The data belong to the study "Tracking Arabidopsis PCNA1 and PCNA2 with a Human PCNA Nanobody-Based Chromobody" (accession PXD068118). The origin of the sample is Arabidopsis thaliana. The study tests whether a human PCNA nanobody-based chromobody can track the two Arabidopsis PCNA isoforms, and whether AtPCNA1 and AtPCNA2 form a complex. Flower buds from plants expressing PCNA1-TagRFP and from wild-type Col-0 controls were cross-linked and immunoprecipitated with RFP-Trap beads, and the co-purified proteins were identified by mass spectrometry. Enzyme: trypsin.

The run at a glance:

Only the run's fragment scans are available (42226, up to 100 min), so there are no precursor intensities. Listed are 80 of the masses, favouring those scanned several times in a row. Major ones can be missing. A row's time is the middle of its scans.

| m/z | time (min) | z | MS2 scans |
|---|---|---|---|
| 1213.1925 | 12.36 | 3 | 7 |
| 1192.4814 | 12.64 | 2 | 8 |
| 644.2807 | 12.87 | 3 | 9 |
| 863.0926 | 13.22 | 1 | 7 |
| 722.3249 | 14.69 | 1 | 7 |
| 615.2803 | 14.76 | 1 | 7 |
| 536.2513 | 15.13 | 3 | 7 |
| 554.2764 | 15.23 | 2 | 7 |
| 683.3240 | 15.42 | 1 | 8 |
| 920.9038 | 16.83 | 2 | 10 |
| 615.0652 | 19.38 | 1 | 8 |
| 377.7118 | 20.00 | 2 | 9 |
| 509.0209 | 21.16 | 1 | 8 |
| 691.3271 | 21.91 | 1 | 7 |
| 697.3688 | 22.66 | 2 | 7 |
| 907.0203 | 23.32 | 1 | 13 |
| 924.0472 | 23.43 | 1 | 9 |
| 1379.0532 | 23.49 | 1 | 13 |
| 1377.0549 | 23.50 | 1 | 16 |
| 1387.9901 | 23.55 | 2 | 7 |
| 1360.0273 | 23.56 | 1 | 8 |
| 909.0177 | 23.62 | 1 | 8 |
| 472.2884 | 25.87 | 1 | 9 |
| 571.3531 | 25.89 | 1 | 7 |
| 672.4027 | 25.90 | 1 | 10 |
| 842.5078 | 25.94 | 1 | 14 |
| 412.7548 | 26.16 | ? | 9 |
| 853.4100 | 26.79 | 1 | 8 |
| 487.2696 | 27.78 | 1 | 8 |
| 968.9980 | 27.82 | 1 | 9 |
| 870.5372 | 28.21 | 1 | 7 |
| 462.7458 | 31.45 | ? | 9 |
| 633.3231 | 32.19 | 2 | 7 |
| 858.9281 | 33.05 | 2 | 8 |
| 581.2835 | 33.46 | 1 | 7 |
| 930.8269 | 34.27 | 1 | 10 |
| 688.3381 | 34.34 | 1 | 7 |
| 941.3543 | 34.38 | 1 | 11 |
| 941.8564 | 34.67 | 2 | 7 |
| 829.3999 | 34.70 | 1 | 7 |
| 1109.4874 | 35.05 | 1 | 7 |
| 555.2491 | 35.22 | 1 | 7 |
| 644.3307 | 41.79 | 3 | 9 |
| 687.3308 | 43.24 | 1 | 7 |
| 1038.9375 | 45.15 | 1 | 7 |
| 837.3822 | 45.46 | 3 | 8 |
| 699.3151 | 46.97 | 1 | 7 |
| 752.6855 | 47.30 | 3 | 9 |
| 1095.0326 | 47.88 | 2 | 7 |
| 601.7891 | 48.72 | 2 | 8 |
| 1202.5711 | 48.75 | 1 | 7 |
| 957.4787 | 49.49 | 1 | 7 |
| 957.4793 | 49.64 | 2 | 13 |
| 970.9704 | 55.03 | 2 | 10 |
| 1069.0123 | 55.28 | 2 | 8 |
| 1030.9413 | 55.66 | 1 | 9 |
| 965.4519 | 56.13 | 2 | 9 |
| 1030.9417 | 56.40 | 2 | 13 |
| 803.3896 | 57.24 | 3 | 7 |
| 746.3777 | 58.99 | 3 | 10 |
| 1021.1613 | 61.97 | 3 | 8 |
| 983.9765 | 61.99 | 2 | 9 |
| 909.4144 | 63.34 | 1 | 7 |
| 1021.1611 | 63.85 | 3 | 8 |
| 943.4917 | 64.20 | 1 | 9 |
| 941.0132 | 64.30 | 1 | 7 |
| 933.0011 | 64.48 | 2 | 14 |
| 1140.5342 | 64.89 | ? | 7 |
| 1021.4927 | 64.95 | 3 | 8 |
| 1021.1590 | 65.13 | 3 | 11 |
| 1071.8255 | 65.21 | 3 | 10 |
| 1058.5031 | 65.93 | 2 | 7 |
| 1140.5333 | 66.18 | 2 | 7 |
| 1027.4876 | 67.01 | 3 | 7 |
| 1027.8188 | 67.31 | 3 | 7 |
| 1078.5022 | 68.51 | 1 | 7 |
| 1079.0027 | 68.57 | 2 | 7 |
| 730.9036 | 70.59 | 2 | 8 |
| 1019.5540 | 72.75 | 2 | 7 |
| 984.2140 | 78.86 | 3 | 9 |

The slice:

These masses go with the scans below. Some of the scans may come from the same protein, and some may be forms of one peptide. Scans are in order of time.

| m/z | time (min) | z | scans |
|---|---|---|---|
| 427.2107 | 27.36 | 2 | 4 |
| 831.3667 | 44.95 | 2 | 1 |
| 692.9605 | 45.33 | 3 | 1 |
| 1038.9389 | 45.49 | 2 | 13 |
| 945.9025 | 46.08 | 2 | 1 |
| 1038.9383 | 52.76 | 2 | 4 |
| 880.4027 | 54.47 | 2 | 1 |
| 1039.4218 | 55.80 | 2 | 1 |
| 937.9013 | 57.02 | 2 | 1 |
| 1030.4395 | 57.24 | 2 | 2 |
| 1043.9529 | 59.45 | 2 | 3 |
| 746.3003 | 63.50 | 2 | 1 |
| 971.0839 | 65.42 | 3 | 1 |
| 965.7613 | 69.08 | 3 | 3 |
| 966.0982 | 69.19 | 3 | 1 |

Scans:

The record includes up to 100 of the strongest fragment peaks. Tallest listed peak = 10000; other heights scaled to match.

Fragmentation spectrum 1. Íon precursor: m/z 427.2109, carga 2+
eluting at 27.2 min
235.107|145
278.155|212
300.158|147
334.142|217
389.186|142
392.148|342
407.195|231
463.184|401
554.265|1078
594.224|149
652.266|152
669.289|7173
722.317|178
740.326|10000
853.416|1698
Proposed peptides:
1. IADFEMK, probability 0.99
Protein: Proliferating cellular nuclear antigen 1 (PCNA, Q9M7Q7) (or a close relative)
Annotation: 278.16: y2 | 300.16: b3 | 334.14: int ADF | 389.19: y3-H2O | 392.15: int DFE | 407.20: y3 | 463.18: int ADFE | 554.27: y4 | 652.27: y5-NH3 | 669.29: y5 | 722.32: y6-H2O | 740.33: y6 | 853.42: p

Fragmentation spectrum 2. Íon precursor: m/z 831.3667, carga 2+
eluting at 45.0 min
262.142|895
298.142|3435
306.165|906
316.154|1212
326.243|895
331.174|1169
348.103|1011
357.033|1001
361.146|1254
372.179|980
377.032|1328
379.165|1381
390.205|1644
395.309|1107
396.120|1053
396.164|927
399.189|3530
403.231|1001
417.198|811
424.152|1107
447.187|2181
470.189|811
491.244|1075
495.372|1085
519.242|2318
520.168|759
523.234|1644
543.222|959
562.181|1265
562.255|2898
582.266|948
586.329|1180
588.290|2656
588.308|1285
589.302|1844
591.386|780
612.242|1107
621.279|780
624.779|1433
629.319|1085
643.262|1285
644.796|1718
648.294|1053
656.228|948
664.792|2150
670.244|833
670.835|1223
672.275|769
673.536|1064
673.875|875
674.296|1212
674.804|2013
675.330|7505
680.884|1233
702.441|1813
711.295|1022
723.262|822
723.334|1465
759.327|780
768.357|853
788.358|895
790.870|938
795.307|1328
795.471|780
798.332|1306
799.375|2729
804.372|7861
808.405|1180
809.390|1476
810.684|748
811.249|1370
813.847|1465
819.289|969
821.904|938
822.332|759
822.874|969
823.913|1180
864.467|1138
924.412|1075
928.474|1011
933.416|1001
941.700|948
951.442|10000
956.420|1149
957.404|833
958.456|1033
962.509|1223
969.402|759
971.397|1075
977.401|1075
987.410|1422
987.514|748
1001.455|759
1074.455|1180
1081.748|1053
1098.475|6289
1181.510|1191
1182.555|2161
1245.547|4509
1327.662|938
Proposed peptides:
1. DTVTFM[+15.9949]FESPTQDK, probability 0.99
Protein: Proliferating cellular nuclear antigen 1 (PCNA, Q9M7Q7) (or a close relative)
Annotation: 262.14: y2 | 298.14: b3-H2O | 316.15: b3 | 399.19: b4-H2O | 417.20: b4 | 424.15: int M[+15.9949]FE | 491.24: y4 | 588.29: y5 | 664.79: y11-H2O^2 | 675.33: y6 | 711.30: b6 | 723.33: y12^2 | 799.38: p-CH4SO^2 | 804.37: y7 | 951.44: y8 | 969.40: b8-H2O | 987.41: b8 | 1074.46: b9 | 1098.48: y9 | 1245.55: y10

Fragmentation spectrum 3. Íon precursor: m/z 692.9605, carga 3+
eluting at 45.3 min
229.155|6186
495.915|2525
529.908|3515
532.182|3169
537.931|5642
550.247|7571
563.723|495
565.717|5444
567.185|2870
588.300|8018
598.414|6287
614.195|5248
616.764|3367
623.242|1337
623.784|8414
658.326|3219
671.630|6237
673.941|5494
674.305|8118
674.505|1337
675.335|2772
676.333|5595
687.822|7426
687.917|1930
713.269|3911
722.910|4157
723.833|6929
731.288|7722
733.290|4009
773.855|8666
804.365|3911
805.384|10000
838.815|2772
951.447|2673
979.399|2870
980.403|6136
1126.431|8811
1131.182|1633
Compared with scan 2, this peptide measures about 415.14 Da heavier. The peaks in common include scan 2's y5, y6, y7 and y8. Shifted by that mass: scan 2's b3 to 731.29 (b8 here), b6 to 1126.43 (b11 here).
Proposed peptides:
1. ADDGGDTVTFM[+15.9949]FESPTQDK, probability 0.90
Protein: Proliferating cellular nuclear antigen 1 (PCNA, Q9M7Q7)
Annotation: 588.30: y5 | 614.20: b7-H2O | 671.63: p-CH4SO^3 | 675.34: y6 | 713.27: b8-H2O | 731.29: b8 | 773.86: y13^2 | 804.37: y7 | 951.45: y8 | 979.40: b10 | 1126.43: b11

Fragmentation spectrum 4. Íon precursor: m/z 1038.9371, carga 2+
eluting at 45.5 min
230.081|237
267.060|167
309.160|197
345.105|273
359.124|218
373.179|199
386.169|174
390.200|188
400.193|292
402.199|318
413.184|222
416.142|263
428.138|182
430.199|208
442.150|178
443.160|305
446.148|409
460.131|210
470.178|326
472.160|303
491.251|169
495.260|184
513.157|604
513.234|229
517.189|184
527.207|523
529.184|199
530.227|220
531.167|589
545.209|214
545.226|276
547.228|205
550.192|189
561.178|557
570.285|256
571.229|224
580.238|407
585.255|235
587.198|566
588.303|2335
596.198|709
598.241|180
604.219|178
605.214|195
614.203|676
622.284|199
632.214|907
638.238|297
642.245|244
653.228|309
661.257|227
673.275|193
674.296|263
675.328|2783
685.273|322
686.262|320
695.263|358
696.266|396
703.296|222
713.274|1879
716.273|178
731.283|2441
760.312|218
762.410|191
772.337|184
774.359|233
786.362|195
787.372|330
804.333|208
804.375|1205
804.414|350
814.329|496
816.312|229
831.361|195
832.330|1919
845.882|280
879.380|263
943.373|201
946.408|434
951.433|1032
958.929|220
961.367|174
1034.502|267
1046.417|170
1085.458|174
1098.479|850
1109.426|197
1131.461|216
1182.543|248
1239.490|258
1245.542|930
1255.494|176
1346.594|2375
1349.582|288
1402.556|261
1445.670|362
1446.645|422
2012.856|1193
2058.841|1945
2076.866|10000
The same neutral mass as scan 3, at another charge and at about the same time. Shared peaks include scan 3's b8, y5, y6, y7 and y8.
Proposed peptides:
1. ADDGGDTVTFM[+15.9949]FESPTQDK, probability 0.99
Protein: Proliferating cellular nuclear antigen 1 (PCNA, Q9M7Q7)
Annotation: 345.11: int DDGG | 359.12: b4 | 373.18: y3-NH3 | 390.20: y3 | 416.14: b5 | 491.25: y4 | 513.16: b6-H2O | 531.17: b6 | 570.29: y5-H2O | 588.30: y5 | 604.22: a7 | 614.20: b7-H2O | 632.21: b7 | 675.33: y6 | 713.27: b8-H2O | 731.28: b8 | 786.36: y7-H2O | 804.33: a9 | 804.38: y7 | 814.33: b9-H2O | 831.36: y14^2 | 832.33: b9 | 879.38: y16-H2O^2 | 951.43: y8 | 1098.48: y9 | 1245.54: y10 | 1255.49: b12-H2O | 1346.59: y11 | 1402.56: b13 | 1445.67: y12 | 2076.87: p

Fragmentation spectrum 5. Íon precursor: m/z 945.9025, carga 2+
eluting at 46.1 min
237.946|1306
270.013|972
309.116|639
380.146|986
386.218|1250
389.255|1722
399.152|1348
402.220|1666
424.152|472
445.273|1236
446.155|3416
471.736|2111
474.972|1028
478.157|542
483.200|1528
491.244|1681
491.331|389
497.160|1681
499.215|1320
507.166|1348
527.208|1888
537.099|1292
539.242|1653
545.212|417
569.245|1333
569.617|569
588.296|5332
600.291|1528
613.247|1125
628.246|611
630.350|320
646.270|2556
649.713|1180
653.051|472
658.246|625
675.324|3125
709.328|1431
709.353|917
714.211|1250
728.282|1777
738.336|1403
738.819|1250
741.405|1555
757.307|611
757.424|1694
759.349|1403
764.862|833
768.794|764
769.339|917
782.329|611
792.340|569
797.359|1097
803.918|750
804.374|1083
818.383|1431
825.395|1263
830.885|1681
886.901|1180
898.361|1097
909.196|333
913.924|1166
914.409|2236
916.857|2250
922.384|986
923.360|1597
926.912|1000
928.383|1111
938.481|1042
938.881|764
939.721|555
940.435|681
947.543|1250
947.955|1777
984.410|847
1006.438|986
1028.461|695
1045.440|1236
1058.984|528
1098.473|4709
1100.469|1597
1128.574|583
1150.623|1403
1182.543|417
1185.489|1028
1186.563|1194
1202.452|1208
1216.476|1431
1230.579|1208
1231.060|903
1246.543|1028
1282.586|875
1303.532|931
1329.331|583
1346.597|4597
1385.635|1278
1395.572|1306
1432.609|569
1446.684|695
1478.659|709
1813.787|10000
Compared with scan 4, the neutral mass is about 186.07 Da lighter. The peaks in common include that scan's y4, y5, y6, y7, y9 and y11. Moved by the same mass: scan 4's b7 to 446.16 (b5 here), b8 to 545.21 (b6 here), b9 to 646.27 (b7 here), b13 to 1216.48 (b11 here).
Proposed peptides:
1. DGGDTVTFM[+15.9949]FESPTQDK, probability 0.99
Protein: Proliferating cellular nuclear antigen 1 (PCNA, Q9M7Q7)
Annotation: 424.15: int M[+15.9949]FE | 446.16: b5 | 491.24: y4 | 527.21: b6-H2O | 545.21: b6 | 588.30: y5 | 628.25: b7-H2O | 646.27: b7 | 675.32: y6 | 764.86: y13-H2O^2 | 804.37: y7 | 1098.47: y9 | 1216.48: b11 | 1282.59: y11-CH4SO | 1303.53: b12 | 1346.60: y11

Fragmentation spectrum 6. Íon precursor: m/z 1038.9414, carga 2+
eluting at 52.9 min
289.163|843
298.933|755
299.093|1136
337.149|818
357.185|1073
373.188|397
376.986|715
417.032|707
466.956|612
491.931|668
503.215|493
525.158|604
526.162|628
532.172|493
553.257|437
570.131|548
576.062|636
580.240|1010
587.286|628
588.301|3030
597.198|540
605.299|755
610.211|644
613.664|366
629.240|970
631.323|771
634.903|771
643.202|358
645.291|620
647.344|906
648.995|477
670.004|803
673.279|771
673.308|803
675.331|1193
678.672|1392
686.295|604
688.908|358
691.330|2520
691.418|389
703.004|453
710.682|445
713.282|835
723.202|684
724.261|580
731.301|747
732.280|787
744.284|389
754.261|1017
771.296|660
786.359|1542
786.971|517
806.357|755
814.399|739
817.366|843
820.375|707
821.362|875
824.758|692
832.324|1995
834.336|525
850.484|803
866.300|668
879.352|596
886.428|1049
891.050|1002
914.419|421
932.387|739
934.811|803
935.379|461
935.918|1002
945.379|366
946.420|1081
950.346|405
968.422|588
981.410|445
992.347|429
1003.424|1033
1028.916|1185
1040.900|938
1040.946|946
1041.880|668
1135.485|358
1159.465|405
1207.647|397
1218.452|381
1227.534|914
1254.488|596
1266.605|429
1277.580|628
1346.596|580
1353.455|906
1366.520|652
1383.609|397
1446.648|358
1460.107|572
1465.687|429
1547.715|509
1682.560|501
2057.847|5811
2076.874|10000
Proposed peptides:
1. ADDGGDTVTFM[+15.9949]FESPTQDK, probability 0.40
Protein: Proliferating cellular nuclear antigen 1 (PCNA, Q9M7Q7), if the peptide is right
Annotation: 588.30: y5 | 675.33: y6 | 713.28: b8-H2O | 786.36: y7-H2O | 832.32: b9 | 1003.42: y18^2 | 1227.53: y10-H2O | 1346.60: y11 | 2076.87: p

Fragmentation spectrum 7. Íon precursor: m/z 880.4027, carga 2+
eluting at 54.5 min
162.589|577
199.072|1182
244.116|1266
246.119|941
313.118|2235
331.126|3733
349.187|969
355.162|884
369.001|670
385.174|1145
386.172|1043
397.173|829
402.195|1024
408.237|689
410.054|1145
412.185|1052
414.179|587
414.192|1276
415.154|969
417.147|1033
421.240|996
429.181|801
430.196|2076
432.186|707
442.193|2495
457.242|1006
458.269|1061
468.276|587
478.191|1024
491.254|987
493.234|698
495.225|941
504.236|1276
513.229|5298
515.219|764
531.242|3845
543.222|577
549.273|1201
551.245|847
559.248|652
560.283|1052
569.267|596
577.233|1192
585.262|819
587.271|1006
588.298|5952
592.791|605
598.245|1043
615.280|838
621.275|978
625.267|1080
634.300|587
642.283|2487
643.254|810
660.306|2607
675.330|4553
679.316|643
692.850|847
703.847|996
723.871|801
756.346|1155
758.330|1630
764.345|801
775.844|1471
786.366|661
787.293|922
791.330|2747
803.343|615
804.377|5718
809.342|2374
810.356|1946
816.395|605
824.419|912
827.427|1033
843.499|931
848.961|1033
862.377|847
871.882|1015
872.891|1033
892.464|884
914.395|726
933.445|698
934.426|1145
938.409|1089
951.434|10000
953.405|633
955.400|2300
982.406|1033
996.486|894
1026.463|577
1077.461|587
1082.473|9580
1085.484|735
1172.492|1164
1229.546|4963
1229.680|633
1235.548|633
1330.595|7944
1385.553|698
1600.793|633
Relative to scan 2, the neutral mass is about 98.07 Da heavier. Shared peaks include that scan's y4, y5, y6, y7 and y8.
Proposed peptides:
1. GGDTVTFMFESPTQDK, probability 0.99
Protein: Proliferating cellular nuclear antigen 1 (PCNA, Q9M7Q7)
Annotation: 313.12: b4-H2O | 331.13: b4 | 402.20: a5 | 412.19: b5-H2O | 430.20: b5 | 442.19: int PTQD | 491.25: y4 | 513.23: b6-H2O | 531.24: b6 | 588.30: y5 | 615.28: y10^2 | 660.31: b7-H2O | 675.33: y6 | 786.37: y7-H2O | 791.33: b8-H2O | 804.38: y7 | 809.34: b8 | 871.88: p-NH3^2 | 933.45: y8-H2O | 934.43: y8-NH3 | 938.41: b9-H2O | 951.43: y8 | 1082.47: y9 | 1172.49: b11 | 1229.55: y10 | 1330.60: y11

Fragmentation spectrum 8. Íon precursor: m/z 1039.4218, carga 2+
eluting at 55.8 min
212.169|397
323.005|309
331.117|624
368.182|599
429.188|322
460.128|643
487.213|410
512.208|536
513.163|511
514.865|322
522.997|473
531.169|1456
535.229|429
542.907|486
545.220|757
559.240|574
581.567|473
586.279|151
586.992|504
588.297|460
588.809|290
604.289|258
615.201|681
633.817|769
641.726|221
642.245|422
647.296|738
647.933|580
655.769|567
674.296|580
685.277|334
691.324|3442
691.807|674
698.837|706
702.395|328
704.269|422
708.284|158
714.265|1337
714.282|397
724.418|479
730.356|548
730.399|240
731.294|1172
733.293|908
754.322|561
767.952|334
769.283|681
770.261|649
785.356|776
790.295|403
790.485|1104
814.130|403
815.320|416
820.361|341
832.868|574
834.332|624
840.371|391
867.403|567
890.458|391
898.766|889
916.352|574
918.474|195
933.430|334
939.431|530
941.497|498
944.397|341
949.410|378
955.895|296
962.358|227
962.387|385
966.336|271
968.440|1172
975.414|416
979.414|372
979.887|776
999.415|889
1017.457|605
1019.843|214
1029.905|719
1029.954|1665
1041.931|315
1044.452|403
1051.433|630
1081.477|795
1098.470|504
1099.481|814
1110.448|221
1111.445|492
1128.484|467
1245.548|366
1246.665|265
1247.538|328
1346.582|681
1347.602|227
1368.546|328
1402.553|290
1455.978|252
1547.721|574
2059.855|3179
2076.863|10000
Proposed peptides: not identified

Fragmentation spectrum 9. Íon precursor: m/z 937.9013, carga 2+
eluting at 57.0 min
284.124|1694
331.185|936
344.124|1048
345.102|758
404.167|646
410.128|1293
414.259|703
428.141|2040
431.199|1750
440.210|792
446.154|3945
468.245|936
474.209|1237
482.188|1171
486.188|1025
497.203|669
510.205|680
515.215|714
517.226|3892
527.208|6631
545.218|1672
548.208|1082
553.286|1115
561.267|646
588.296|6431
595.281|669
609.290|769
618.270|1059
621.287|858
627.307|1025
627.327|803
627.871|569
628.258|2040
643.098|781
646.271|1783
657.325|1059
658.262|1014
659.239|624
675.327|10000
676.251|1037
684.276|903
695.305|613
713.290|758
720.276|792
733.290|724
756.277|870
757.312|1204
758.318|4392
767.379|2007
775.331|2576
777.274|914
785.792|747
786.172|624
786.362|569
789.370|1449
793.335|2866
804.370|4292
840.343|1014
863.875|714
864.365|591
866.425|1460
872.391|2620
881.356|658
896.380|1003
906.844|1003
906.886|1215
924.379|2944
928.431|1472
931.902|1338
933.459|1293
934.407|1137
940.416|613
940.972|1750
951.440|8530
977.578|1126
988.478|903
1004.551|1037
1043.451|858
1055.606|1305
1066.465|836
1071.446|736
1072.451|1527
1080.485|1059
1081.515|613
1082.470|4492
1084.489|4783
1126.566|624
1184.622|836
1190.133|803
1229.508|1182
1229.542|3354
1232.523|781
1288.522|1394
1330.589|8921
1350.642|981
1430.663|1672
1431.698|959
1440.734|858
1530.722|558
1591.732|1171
Relative to scan 5, the neutral mass is about 16.00 Da lighter. Recurring here: that scan's b5, b6, b7, y5, y6 and y7. Shifted by that mass: scan 5's y9 to 1082.47, y11 to 1330.59.
Proposed peptides:
1. DGGDTVTFMFESPTQDK, probability 0.99
Protein: Proliferating cellular nuclear antigen 1 (PCNA, Q9M7Q7)
Annotation: 345.10: b4 | 428.14: b5-H2O | 446.15: b5 | 517.23: a6 | 527.21: b6-H2O | 545.22: b6 | 588.30: y5 | 618.27: a7 | 628.26: b7-H2O | 646.27: b7 | 657.33: y6-H2O | 675.33: y6 | 775.33: b8-H2O | 786.36: y7-H2O | 793.34: b8 | 804.37: y7 | 896.38: a9 | 924.38: b9 | 934.41: y8-NH3 | 951.44: y8 | 1043.45: a10 | 1071.45: b10 | 1082.47: y9 | 1229.54: y10 | 1330.59: y11 | 1530.72: y13

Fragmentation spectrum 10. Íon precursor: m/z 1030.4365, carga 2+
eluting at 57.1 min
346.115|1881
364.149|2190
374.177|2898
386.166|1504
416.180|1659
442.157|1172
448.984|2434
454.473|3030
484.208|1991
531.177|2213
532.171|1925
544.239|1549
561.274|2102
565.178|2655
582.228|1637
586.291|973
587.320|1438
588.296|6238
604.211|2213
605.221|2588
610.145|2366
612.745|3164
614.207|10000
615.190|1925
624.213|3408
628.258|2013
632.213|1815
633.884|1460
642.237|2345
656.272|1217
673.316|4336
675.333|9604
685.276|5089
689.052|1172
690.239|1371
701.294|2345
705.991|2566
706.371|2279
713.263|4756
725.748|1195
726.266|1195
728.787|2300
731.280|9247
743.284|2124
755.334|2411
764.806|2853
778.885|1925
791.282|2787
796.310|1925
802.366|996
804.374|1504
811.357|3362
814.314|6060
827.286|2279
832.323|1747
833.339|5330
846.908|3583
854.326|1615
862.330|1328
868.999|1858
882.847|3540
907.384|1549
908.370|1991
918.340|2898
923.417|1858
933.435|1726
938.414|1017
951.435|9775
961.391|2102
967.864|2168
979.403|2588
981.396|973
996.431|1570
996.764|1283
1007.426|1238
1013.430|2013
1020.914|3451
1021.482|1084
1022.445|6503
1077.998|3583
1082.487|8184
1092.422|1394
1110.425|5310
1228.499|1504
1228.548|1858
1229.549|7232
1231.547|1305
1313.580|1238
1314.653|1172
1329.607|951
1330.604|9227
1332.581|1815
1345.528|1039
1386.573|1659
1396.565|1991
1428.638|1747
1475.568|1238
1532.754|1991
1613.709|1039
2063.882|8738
Proposed peptides: unidentified

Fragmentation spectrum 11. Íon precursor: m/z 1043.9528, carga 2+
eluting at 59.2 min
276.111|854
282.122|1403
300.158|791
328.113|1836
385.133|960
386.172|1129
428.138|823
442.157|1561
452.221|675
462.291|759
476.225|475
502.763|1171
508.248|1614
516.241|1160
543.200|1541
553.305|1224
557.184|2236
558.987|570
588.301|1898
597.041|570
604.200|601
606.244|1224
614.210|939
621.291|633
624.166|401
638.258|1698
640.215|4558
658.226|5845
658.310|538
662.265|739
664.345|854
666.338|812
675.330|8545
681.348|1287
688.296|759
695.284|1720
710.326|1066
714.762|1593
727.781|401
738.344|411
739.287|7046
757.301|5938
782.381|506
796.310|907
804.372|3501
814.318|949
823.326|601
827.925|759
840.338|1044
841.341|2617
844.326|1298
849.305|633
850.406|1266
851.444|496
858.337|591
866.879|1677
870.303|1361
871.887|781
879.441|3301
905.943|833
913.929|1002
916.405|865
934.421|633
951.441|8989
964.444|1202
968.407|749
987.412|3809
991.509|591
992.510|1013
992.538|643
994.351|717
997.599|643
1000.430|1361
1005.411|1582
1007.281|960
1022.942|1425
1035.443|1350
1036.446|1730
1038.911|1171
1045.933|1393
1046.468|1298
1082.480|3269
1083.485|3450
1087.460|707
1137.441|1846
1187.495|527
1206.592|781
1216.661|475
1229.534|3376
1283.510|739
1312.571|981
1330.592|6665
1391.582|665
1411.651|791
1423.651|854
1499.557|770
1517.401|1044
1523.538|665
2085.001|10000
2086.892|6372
Against scan 3, the neutral mass is about 10.03 Da heavier. The peaks in common include scan 3's y5, y6, y7 and y8.
Proposed peptides:
1. [+26.0157]-ADDGGDTVTFMFESPTQDK, probability 0.90
Protein: Proliferating cellular nuclear antigen 1 (PCNA, Q9M7Q7)
Annotation: 328.11: b3 | 385.13: b4 | 442.16: b5 | 557.18: b6 | 588.30: y5 | 640.22: b7-H2O | 658.23: b7 | 658.31: y6-NH3 | 675.33: y6 | 739.29: b8-H2O | 757.30: b8 | 804.37: y7 | 840.34: b9-H2O | 858.34: b9 | 871.89: y16-NH3^2 | 934.42: y8-NH3 | 951.44: y8 | 987.41: b10-H2O | 1005.41: b10 | 1035.44: p-NH3^2 | 1082.48: y9 | 1083.49: y9 iso1 | 1229.53: y10 | 1283.51: b12 | 1312.57: y11-H2O | 1330.59: y11 | 1411.65: y12-H2O | 2086.89: p

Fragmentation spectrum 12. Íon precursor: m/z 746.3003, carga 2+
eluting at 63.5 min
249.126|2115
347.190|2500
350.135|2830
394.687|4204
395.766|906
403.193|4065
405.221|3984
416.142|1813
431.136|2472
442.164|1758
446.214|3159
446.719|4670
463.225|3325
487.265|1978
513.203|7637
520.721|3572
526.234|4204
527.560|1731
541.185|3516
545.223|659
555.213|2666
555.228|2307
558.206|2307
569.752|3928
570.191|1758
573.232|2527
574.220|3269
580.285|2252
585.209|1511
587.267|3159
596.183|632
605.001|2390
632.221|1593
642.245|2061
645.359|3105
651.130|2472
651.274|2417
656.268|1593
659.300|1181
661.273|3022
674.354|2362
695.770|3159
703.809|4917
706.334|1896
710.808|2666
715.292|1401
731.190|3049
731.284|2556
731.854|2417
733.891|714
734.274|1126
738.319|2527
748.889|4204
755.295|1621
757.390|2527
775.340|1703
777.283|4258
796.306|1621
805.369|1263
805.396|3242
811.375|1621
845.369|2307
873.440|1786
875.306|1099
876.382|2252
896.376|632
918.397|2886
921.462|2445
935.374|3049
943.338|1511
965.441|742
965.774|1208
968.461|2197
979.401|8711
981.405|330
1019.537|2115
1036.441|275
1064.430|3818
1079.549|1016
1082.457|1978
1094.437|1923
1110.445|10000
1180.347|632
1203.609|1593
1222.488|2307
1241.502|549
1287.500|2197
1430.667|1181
Compared with scan 4, this peptide measures about 585.27 Da lighter. Shared peaks include scan 4's b5, b7 and b8. Moved by the same mass: that scan's y9 to 513.20 (y4 here).
Proposed peptides:
1. ADDGGDTVTFMFES, probability 0.70
Protein: Proliferating cellular nuclear antigen 1 (PCNA, Q9M7Q7), if the peptide is right
Annotation: 416.14: b5 | 513.20: y4 | 632.22: b7 | 731.28: b8 | 979.40: b10 | 1110.45: b11

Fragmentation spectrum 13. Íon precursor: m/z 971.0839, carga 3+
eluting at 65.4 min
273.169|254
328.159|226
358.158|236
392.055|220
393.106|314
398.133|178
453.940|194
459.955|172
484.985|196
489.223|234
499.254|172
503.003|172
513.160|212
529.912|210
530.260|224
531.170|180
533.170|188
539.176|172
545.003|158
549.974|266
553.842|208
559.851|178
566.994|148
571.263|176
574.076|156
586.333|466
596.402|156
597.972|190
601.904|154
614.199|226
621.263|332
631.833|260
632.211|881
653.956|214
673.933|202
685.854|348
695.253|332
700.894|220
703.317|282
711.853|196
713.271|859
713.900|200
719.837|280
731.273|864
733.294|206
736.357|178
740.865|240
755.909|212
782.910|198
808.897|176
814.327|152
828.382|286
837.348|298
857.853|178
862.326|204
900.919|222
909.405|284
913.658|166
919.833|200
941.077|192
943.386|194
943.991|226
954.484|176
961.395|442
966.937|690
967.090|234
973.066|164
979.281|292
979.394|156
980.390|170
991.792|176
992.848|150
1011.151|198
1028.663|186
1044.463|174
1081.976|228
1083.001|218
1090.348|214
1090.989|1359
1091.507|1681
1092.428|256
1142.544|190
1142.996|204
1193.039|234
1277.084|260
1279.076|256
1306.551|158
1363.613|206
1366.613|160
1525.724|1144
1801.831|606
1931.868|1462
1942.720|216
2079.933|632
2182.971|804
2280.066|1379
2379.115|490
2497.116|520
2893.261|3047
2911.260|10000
Compared with scan 4, the neutral mass is about 834.37 Da heavier. The peaks in common include scan 4's b6, b7 and b8. Moved by the same mass: scan 4's y10 to 2079.93 (y17 here), y12 to 2280.07 (y19 here).
Proposed peptides:
1. ADDGGDTVTFMFESPTQDKIADFEM[+15.9949]K, probability 0.90
Protein: Proliferating cellular nuclear antigen 1 (PCNA, Q9M7Q7)
Annotation: 398.13: b5-H2O | 499.25: y8^2 | 513.16: b6-H2O | 531.17: b6 | 539.18: int DFEM[+15.9949] | 614.20: b7-H2O | 632.21: b7 | 713.27: b8-H2O | 719.84: y12^2 | 731.27: b8 | 814.33: b9-H2O | 961.40: b10-H2O | 966.94: y16^2 | 979.39: b10 | 980.39: b10 iso1 | 1081.98: y18-H2O^2 | 1090.99: y18^2 | 1092.43: b11-H2O | 1277.08: y22^2 | 1525.72: y13 | 1801.83: y15 | 2079.93: y17 | 2280.07: y19 | 2911.26: p

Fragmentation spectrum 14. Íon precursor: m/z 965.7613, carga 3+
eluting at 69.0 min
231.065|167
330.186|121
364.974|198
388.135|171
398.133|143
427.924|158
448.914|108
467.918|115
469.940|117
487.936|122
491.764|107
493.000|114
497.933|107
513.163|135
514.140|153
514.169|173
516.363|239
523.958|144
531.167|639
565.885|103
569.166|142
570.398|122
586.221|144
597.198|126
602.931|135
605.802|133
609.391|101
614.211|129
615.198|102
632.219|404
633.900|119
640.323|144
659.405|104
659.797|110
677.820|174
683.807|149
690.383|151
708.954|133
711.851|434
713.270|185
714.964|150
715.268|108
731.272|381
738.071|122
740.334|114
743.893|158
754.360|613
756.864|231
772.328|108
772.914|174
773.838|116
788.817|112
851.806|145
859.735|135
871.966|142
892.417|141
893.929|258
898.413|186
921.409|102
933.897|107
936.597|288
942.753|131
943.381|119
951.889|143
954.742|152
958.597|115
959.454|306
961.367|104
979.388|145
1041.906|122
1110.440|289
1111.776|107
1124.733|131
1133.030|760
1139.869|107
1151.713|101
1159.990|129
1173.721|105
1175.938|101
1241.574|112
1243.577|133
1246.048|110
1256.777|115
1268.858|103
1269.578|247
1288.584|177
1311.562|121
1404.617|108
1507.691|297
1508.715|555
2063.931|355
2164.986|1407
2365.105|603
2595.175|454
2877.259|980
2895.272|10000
Compared with scan 13, this peptide measures about 15.97 Da lighter. Shared peaks include that scan's b6, b7, b8 and b10. Moved by the same mass, divided by the ion's charge: that scan's y12^2 to 711.85, y17 to 2063.93.
Proposed peptides:
1. ADDGGDTVTFMFESPTQDKIADFEMK, probability 0.90
Protein: Proliferating cellular nuclear antigen 1 (PCNA, Q9M7Q7)
Annotation: 398.13: b5-H2O | 513.16: b6-H2O | 531.17: b6 | 614.21: b7-H2O | 632.22: b7 | 711.85: y12^2 | 713.27: b8-H2O | 731.27: b8 | 740.33: y6 | 979.39: b10 | 1110.44: b11 | 1288.58: y23-H2O^2 | 2063.93: y17 | 2164.99: y18 | 2365.11: y20 | 2895.27: p

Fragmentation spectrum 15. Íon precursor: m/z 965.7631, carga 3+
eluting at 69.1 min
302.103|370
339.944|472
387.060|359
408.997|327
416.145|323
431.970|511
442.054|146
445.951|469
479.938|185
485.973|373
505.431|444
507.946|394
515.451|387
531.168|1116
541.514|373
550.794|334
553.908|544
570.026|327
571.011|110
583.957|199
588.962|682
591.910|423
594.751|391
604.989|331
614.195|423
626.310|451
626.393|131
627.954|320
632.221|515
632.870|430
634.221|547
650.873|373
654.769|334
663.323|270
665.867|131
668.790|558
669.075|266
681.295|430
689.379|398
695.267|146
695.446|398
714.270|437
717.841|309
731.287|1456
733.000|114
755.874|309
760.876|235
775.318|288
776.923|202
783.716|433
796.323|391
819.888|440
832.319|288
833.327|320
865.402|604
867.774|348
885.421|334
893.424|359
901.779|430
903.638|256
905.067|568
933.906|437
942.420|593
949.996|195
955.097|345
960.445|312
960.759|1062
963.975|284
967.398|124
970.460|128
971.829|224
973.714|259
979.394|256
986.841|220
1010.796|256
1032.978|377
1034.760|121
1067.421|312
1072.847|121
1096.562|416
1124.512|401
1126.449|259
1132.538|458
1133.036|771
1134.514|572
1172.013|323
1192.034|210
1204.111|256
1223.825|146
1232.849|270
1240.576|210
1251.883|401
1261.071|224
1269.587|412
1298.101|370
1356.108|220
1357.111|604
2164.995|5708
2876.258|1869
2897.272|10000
The same precursor as scan 14 and at about the same time. Shared peaks include scan 14's b6, b7, b8, b10 and y18.
Proposed peptides:
1. ADDGGDTVTFMFESPTQDKIADFEMK, probability 0.90
Protein: Proliferating cellular nuclear antigen 1 (PCNA, Q9M7Q7)
Annotation: 302.10: b3 | 416.15: b5 | 531.17: b6 | 632.22: b7 | 663.32: y11^2 | 731.29: b8 | 819.89: y14^2 | 865.40: y23^3 | 893.42: y15^2 | 979.39: b10 | 1132.54: y19^2 | 1133.04: y19^2 iso1 | 1240.58: y21^2 | 2165.00: y18

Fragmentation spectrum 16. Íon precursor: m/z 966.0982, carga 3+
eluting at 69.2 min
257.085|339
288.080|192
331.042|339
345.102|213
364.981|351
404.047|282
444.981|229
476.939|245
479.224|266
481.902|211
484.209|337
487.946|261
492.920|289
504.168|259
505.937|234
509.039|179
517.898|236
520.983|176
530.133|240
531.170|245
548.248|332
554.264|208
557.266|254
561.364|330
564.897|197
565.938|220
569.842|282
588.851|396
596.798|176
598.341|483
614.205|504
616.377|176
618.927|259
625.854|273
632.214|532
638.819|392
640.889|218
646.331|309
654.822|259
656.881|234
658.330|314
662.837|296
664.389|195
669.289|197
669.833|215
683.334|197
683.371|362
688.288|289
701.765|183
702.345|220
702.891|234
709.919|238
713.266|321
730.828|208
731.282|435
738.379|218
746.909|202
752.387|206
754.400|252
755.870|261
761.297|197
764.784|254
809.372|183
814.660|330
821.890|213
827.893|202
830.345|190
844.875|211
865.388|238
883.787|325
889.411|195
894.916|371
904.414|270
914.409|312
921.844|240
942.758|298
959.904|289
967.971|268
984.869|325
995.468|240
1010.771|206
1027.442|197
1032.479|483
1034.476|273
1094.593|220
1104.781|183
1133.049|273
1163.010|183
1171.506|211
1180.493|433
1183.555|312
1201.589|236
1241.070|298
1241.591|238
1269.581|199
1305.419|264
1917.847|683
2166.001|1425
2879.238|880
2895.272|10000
Compared with scan 15, this peptide measures about 1.01 Da heavier. Recurring here: that scan's b6, b7 and b8. Moved by the same mass, divided by the ion's charge: scan 15's y18 to 2166.00, y19^2 to 1133.05, y21^2 to 1241.07.
Proposed peptides:
1. ADDGGDTVTFMFESPTQ[+0.9840]DKIADFEMK, probability 0.75
Protein: Proliferating cellular nuclear antigen 1 (PCNA, Q9M7Q7), if the peptide is right
Annotation: 531.17: b6 | 554.26: y4 | 614.21: b7-H2O | 632.21: b7 | 654.82: y11-H2O^2 | 669.29: y5 | 713.27: b8-H2O | 731.28: b8 | 755.87: y13^2 | 1133.05: y19^2 | 1163.01: b22-H2O^2 | 1183.56: y20^2 | 1241.07: y21^2 | 1269.58: y22^2 | 1917.85: y16 | 2166.00: y18

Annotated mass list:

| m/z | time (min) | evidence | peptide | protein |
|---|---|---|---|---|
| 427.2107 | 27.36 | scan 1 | IADFEMK | PCNA (or a close relative) |
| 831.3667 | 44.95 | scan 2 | DTVTFM[+15.9949]FESPTQDK | PCNA (or a close relative) |
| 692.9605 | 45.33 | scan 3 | ADDGGDTVTFM[+15.9949]FESPTQDK | PCNA |
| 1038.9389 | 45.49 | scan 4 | ADDGGDTVTFM[+15.9949]FESPTQDK | PCNA |
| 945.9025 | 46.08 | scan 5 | DGGDTVTFM[+15.9949]FESPTQDK | PCNA |
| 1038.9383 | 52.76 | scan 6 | ADDGGDTVTFM[+15.9949]FESPTQDK (only a guess) | PCNA, if the peptide is right |
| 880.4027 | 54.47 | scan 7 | GGDTVTFMFESPTQDK | PCNA |
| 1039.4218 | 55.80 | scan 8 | unassigned | - |
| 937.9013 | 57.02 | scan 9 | DGGDTVTFMFESPTQDK | PCNA |
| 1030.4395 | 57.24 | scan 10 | unassigned | - |
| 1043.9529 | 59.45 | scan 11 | [+26.0157]-ADDGGDTVTFMFESPTQDK | PCNA |
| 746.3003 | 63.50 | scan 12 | ADDGGDTVTFMFES (uncertain) | PCNA, if the peptide is right |
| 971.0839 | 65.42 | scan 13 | ADDGGDTVTFMFESPTQDKIADFEM[+15.9949]K | PCNA |
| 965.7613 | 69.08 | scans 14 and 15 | ADDGGDTVTFMFESPTQDKIADFEMK | PCNA |
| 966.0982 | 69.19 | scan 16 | ADDGGDTVTFMFESPTQ[+0.9840]DKIADFEMK (uncertain) | PCNA, if the peptide is right |

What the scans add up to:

- Scans 1, 2, 3, 4, 5, 7, 9, 11, 13, 14 and 15: 6 peptides of Proliferating cellular nuclear antigen 1 (PCNA, Q9M7Q7). These scans cover residues 92-117 of its 263 residues. 2 of the peptides could also come from a close relative. Scans 6, 12 and 16 may belong here too.